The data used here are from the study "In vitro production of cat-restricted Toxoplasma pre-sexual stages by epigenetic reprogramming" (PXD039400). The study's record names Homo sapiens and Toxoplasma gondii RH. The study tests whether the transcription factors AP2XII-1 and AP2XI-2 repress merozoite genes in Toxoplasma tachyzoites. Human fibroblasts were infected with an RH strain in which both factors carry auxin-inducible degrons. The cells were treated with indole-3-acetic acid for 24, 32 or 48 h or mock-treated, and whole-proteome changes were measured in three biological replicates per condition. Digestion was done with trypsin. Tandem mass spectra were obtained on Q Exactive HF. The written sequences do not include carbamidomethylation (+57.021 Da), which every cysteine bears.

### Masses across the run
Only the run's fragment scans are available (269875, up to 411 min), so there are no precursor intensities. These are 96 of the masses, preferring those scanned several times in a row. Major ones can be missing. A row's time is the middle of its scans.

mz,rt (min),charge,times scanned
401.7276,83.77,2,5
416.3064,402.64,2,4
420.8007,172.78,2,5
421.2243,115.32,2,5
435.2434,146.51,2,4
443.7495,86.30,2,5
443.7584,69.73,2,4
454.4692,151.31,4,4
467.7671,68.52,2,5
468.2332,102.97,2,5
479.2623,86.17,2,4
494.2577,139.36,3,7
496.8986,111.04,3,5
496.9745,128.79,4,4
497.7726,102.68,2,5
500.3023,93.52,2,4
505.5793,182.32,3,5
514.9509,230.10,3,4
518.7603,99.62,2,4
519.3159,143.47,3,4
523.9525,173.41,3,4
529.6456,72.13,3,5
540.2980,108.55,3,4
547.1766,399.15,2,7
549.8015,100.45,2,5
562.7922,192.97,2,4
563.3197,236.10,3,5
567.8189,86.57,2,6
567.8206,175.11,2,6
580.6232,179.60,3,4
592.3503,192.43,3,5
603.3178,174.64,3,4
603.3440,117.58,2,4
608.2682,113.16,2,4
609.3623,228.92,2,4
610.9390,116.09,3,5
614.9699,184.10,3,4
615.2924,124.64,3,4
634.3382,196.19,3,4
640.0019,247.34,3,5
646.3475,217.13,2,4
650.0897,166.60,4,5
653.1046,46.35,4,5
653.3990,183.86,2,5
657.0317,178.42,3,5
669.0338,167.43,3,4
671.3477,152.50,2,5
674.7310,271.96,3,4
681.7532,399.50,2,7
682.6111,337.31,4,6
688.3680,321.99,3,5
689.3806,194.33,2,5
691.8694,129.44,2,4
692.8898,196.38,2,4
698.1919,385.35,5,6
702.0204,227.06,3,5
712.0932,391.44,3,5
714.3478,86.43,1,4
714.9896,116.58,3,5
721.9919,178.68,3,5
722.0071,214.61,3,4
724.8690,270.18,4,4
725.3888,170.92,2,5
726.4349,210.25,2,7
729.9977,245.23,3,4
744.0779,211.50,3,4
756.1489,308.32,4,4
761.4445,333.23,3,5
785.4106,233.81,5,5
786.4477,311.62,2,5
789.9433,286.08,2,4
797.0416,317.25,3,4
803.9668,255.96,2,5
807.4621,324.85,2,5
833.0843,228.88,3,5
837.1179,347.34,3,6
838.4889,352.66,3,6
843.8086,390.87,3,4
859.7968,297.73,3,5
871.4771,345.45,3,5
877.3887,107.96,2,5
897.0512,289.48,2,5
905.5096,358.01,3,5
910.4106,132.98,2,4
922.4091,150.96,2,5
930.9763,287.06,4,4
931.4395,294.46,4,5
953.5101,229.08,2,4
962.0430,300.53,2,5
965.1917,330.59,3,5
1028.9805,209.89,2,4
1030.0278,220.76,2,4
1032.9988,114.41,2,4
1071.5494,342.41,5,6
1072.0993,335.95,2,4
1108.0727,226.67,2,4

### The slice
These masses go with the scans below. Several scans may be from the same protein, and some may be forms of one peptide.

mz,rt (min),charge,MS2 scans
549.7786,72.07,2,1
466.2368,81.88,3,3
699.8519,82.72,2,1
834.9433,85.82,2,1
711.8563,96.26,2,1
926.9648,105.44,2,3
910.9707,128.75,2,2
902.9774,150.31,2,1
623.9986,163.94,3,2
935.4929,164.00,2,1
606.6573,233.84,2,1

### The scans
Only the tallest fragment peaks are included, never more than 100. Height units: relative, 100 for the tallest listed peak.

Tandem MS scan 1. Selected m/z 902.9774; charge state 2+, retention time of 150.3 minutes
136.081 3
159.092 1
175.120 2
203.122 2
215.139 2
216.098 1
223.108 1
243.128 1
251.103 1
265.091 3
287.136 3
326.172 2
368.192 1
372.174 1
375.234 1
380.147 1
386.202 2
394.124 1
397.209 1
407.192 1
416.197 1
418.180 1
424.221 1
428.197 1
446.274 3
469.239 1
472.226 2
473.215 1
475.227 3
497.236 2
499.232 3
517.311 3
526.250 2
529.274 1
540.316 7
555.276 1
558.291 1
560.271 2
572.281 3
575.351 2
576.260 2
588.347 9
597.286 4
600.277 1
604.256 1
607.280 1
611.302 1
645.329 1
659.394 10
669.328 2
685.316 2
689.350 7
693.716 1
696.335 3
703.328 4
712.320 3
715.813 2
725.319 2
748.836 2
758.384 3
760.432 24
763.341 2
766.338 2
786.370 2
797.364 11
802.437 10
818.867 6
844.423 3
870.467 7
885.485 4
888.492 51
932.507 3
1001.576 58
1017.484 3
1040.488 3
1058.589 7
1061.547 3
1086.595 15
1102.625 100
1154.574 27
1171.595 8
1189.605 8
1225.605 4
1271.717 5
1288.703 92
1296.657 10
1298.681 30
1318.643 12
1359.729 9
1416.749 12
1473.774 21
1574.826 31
Peptide matches:
* VMTGGAWTLQTAAAATVR: near certain
Peak labels:
159.092: Imm-W
175.120: y1
203.122: a2
215.139: int(TL)
216.098: int(TGG)
287.136: int(TGGA)
375.234: y3
428.197: b5-H2O
446.274: y4
499.232: b6-H2O
517.311: y5
529.274: int(WTLQ)
588.347: y6
659.394: y7
685.316: b7-H2O
703.328: b7
760.432: y8
786.370: b8-H2O
844.423: y17-H2O²⁺
870.467: y9-H2O
888.492: y9
1001.576: y10
1102.625: y11
1288.703: y12
1359.729: y13
1416.749: y14
1473.774: y15
1574.826: y16
Apparently also in the isolation window: MEVQEQEEDISSLIR (2+, m/z 903.44): y5 575.351, y8 932.507, y9 1061.547, y10 1189.605, y11 1318.643

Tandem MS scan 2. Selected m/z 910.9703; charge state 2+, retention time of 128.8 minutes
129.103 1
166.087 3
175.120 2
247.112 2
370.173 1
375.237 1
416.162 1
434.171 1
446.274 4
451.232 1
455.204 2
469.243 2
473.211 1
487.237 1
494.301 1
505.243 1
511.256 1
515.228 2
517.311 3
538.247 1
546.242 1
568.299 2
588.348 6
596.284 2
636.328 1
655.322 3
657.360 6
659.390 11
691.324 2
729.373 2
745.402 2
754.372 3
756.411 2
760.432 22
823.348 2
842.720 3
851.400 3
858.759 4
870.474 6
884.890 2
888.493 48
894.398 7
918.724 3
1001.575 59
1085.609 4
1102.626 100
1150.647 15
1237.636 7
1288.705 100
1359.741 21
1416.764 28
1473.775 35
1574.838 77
Relative to scan 1, this peptide measures about 15.99 Da heavier. The peaks in common include that scan's y9, y10, y11, y12, y13, y14, y15 and y16.
Peptide matches:
* VM[Oxidation]TGGAWTLQTAAAATVR: near certain
Peak labels:
175.120: y1
247.112: b2
375.237: y3
446.274: y4
469.243: b6-CH4SO
515.228: b6-H2O
517.311: y5
588.348: y6
655.322: b7-CH4SO
659.390: y7
760.432: y8
870.474: y9-H2O
888.493: y9
1001.575: y10
1102.626: y11
1288.705: y12
1359.741: y13
1416.764: y14
1473.775: y15
1574.838: y16

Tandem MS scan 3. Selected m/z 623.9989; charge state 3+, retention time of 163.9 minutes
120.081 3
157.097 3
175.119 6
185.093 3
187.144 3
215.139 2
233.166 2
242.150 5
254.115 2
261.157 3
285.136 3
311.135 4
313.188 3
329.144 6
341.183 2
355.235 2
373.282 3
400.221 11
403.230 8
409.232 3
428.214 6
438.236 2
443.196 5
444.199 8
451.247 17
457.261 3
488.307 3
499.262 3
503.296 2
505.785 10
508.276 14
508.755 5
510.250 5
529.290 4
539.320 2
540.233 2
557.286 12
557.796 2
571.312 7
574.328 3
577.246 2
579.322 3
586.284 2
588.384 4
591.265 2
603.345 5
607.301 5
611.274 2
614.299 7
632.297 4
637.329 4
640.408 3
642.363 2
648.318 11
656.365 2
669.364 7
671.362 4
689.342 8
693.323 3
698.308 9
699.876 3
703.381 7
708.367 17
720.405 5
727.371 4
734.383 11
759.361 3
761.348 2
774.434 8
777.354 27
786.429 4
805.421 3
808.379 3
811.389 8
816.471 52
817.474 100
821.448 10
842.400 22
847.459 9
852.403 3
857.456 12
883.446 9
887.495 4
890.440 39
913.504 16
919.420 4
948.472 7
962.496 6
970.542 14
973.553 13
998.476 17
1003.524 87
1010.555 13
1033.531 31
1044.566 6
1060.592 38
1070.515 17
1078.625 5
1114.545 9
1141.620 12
Peptide matches:
* LFSSGGPDVPPLEAVTQR: near certain
Peak labels:
120.081: Imm-F
175.119: y1
233.166: a2
261.157: b2
400.221: y7-NH3²⁺
457.261: y8²⁺
503.296: y4
505.785: y9²⁺
574.328: y5
703.381: y6
761.348: b8
805.421: y16²⁺
816.471: y7
842.400: b9-H2O
913.504: y8
1010.555: y9
Apparently also in the isolation window: IQLIENMLDR (2+, m/z 622.84): b2 242.150, b3 355.235, y3 403.230, y5 648.318, y6 777.354, y7 890.440, y8 1003.524

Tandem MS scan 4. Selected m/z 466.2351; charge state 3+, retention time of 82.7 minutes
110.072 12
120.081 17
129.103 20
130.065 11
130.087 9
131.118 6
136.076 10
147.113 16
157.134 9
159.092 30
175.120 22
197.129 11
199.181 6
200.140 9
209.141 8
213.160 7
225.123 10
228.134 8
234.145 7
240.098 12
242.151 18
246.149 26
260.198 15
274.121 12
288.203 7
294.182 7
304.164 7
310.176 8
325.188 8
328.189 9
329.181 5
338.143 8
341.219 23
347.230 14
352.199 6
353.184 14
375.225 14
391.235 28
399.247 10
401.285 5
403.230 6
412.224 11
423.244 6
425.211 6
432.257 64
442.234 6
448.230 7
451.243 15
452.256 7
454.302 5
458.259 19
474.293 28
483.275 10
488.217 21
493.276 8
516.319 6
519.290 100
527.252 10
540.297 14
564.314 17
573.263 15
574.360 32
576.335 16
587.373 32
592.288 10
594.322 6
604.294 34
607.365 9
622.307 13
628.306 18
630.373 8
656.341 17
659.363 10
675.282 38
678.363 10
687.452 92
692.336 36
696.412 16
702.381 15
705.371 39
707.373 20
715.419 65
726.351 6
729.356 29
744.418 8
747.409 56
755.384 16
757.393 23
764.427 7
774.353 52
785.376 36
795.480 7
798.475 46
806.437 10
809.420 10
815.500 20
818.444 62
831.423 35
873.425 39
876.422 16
Peptide matches:
* AKETFDWSSVAR: near certain
Peak labels:
120.081: Imm-F
159.092: Imm-W
175.120: y1
200.140: b2
329.181: b3
412.224: b4-H2O
432.257: y4
519.290: y5
705.371: y6
Apparently also in the isolation window: LQLVQLSK (2+, m/z 464.80): y1 147.113, y2 234.145, b2 242.151, y3 347.230, b4 454.302, y5 574.360, y7 815.500

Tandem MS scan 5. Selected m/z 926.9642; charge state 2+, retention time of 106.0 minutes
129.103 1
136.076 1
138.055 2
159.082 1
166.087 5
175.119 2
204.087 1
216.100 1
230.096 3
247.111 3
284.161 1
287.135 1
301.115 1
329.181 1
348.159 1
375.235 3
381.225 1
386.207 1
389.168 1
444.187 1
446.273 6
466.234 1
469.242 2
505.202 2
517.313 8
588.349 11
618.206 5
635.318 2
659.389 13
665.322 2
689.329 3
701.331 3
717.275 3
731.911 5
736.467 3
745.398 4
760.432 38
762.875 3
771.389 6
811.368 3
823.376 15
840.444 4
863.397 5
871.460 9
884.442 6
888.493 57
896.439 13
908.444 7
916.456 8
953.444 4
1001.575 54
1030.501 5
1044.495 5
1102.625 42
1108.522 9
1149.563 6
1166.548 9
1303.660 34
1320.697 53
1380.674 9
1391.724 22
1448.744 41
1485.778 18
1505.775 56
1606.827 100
Against scan 2, this peptide measures about 31.99 Da heavier. Shared peaks include that scan's y4, y5, y6, y7, y8, y9, y10 and y11. Shifted by that mass: that scan's y12 to 1320.697, y13 to 1391.724, y14 to 1448.744, y15 to 1505.775, y16 to 1606.827.
Peptide matches:
* VM[Oxidation]TGGAW[Dioxidation]TLQTAAAATVR: very likely
Peak labels:
175.119: y1
216.100: int(TGG)
247.111: b2
284.161: b3-CH4SO
287.135: int(TGGA)
348.159: b3
375.235: y3
444.187: b5-H2O
446.273: y4
469.242: b6-CH4SO
517.313: y5
588.349: y6
659.389: y7
760.432: y8
871.460: y9-NH3
888.493: y9
1001.575: y10
1102.625: y11
1303.660: y12-NH3
1320.697: y12
1391.724: y13
1448.744: y14
1505.775: y15
1606.827: y16

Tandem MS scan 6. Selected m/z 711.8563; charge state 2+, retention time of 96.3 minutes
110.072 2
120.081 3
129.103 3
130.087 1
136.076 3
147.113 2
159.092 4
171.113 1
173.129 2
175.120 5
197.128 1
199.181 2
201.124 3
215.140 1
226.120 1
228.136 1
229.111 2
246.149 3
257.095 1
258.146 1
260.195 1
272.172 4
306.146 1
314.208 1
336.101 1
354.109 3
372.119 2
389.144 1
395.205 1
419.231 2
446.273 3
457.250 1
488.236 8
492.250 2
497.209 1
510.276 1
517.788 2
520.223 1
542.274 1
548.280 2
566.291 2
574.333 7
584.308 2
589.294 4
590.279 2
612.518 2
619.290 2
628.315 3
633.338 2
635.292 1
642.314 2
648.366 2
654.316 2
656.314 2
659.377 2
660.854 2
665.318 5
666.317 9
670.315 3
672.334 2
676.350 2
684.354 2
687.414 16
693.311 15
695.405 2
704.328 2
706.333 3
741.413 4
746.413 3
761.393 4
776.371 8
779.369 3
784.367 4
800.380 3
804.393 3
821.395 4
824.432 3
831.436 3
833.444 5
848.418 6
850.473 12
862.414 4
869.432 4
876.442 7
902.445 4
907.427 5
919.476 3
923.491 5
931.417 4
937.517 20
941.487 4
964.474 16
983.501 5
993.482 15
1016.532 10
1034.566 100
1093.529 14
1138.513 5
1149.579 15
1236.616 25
Peptide matches:
* WSDPSYLQTVAR: near certain
Peak labels:
136.076: Imm-Y
159.092: Imm-W
171.113: int(VA)
173.129: int(TV-CO)
175.120: y1
201.124: int(TV)
389.144: b3
446.273: y4
492.250: int(SYLQ)
517.788: y9²⁺
566.291: y10-H2O²⁺
574.333: y5
687.414: y6
833.444: y7-NH3
850.473: y7
937.517: y8
1034.566: y9
1149.579: y10
1236.616: y11

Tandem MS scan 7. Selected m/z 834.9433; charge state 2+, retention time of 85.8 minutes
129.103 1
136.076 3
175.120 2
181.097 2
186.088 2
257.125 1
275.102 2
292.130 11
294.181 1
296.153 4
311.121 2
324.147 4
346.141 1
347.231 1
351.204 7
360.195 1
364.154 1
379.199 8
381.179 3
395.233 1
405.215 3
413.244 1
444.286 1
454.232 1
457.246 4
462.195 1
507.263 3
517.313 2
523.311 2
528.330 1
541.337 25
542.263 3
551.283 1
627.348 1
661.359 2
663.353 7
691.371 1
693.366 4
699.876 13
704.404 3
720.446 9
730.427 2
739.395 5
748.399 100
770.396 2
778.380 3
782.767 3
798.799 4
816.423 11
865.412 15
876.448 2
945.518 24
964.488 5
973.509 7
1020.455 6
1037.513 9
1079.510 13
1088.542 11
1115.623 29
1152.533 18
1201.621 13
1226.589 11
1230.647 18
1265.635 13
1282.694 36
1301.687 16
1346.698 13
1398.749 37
Peptide matches:
* ATPPADGINTNVAASLR with an M+1 precursor: near certain
Peak labels:
175.120: y1
381.179: int(PPAD)
454.232: int(PADGI)
517.313: y5
551.283: int(PPADGI)
691.371: y14-NH3²⁺
699.876: y14²⁺
730.427: y7
739.395: y15-H2O²⁺
748.399: y15²⁺
945.518: y9
1115.623: y11
1230.647: y12
1301.687: y13
1398.749: y14

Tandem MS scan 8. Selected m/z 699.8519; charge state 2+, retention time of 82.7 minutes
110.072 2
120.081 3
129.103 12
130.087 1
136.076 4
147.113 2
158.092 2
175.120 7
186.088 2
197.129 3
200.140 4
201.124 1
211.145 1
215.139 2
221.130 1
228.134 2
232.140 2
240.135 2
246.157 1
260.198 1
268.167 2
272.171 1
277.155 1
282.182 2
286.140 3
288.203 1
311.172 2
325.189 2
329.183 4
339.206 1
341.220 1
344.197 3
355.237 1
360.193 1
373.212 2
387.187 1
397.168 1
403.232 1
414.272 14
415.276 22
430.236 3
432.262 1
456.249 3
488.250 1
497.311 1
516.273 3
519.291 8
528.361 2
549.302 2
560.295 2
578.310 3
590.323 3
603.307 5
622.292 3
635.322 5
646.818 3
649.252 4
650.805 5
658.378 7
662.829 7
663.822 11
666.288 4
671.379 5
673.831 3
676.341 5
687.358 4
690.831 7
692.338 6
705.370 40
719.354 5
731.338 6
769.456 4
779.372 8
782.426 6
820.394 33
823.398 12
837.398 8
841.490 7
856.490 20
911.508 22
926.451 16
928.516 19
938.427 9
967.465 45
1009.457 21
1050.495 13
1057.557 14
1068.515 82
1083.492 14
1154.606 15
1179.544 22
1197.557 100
Peptide matches:
* AKETFDWSSVAR with an M+2 precursor: near certain
Peak labels:
120.081: Imm-F
158.092: y1-NH3
175.120: y1
200.140: b2
246.157: y2
311.172: b3-H2O
329.183: b3
430.236: b4
432.262: y4
519.291: y5
687.358: y6-H2O
705.370: y6
820.394: y7
967.465: y8
1050.495: y9-H2O
1068.515: y9
1179.544: y10-H2O
1197.557: y10

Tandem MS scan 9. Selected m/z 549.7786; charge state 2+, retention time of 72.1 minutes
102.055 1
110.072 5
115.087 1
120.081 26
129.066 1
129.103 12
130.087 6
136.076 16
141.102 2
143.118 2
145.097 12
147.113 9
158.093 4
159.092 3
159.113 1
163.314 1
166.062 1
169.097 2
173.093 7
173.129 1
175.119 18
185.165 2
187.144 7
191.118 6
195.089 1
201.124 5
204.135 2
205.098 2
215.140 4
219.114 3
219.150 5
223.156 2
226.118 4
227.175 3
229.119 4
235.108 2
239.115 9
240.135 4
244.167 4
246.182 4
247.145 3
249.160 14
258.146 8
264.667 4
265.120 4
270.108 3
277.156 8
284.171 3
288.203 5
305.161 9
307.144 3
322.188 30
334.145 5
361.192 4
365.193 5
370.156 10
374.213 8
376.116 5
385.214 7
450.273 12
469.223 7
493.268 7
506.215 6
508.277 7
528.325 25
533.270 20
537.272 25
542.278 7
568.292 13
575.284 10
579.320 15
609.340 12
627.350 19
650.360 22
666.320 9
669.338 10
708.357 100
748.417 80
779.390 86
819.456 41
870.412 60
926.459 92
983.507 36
Peptide matches:
* TAFAEEGFVK: near certain
Peak labels:
102.055: Imm-E
120.081: Imm-F
129.103: y1-H2O
130.087: y1-NH3
145.097: a2
147.113: y1
173.093: b2
246.182: y2
450.273: y4
579.320: y5
708.357: y6
779.390: y7
926.459: y8

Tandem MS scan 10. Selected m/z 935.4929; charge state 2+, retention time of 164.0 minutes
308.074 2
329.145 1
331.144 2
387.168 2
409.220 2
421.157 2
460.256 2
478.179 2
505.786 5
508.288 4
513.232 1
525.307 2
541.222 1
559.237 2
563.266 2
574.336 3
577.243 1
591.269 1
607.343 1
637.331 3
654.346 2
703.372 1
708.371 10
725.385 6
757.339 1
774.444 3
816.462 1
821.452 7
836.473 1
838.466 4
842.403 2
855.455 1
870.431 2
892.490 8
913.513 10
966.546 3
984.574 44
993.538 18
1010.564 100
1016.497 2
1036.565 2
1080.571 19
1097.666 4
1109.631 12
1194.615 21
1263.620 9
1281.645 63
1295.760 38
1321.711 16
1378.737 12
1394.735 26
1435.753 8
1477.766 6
Same neutral mass as scan 3, in a different charge state and at about the same time. Shared peaks include scan 3's y5, y6, y7, y8, y9 and y9²⁺.
Peptide matches:
* LFSSGGPDVPPLEAVTQR: near certain
Peak labels:
505.786: y9²⁺
574.336: y5
607.343: int(PPLEAV)
703.372: y6
816.462: y7
842.403: b9-H2O
870.431: y17-NH3²⁺
913.513: y8
993.538: y9-NH3
1010.564: y9
1109.631: y10
1321.711: y12
1378.737: y13
1435.753: y14

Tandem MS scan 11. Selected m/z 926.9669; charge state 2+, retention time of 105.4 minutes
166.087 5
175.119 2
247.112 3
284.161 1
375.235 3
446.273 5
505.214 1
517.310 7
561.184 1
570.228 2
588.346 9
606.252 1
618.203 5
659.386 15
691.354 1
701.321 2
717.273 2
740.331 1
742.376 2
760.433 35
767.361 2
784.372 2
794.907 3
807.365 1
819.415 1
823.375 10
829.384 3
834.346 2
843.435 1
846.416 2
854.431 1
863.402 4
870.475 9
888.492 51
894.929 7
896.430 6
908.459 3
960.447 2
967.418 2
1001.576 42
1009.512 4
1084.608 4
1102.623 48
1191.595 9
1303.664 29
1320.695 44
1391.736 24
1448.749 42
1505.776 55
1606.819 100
The same precursor as scan 5. Recurring here: scan 5's y9, y10, y11, y12, y13, y14, y15 and y16.
Peptide matches:
* VM[Oxidation]TGGAW[Dioxidation]TLQTAAAATVR: very likely
Peak labels:
175.119: y1
247.112: b2
284.161: b3-CH4SO
375.235: y3
446.273: y4
517.310: y5
588.346: y6
659.386: y7
760.433: y8
794.907: y16-H2O²⁺
834.346: b8-H2O
870.475: y9-H2O
888.492: y9
1001.576: y10
1084.608: y11-H2O
1102.623: y11
1303.664: y12-NH3
1320.695: y12
1391.736: y13
1448.749: y14
1505.776: y15
1606.819: y16

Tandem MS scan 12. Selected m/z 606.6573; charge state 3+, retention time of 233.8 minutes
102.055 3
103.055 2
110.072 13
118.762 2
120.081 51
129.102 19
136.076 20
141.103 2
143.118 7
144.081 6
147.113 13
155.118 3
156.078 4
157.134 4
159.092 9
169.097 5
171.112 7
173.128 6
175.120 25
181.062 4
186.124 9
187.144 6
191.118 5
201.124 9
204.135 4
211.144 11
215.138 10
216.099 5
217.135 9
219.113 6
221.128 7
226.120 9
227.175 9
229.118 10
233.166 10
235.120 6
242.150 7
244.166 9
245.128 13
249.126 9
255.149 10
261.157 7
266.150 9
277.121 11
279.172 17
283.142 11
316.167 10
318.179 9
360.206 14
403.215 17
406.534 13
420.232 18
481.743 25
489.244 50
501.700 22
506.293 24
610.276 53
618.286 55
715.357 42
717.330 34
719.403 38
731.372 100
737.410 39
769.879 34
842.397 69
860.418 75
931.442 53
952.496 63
Peptide matches:
* IILGDINFAEIEEANR with an M+1 precursor: near certain
Peak labels:
102.055: Imm-E
120.081: Imm-F
175.120: y1
227.175: b2
245.128: y4²⁺
360.206: y3
489.244: y4
618.286: y5
731.372: y6
842.397: y7-H2O
860.418: y7
931.442: y8

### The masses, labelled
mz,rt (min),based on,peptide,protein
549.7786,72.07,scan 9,TAFAEEGFVK,Uncharacterized protein (B9QG77)
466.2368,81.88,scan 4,AKETFDWSSVAR,Uncharacterized protein (B9QG77)
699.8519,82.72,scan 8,AKETFDWSSVAR with an M+2 precursor,Uncharacterized protein (B9QG77)
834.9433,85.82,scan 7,ATPPADGINTNVAASLR with an M+1 precursor,Uncharacterized protein (B9QG77)
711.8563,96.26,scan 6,WSDPSYLQTVAR,Uncharacterized protein (B9QG77)
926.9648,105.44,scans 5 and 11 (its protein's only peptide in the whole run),VM[Oxidation]TGGAW[Dioxidation]TLQTAAAATVR,Ribosomal protein L37a (A0A0F7VBJ8) (rests on one peptide)
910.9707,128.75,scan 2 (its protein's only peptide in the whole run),VM[Oxidation]TGGAWTLQTAAAATVR,Ribosomal protein L37a (A0A0F7VBJ8) (rests on one peptide)
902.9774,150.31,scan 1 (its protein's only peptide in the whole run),VMTGGAWTLQTAAAATVR,Ribosomal protein L37a (A0A0F7VBJ8) (rests on one peptide)
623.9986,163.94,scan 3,LFSSGGPDVPPLEAVTQR,Uncharacterized protein (B9QG77)
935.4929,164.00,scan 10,LFSSGGPDVPPLEAVTQR,Uncharacterized protein (B9QG77)
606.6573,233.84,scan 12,IILGDINFAEIEEANR with an M+1 precursor,PKD2

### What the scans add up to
- Scans 3, 4, 6, 7, 8, 9 and 10: 5 peptides of Uncharacterized protein (BN1205_033860, B9QG77, Toxoplasma gondii). These scans cover residues 83-92, 104-115 and 238-284 of its 361 residues.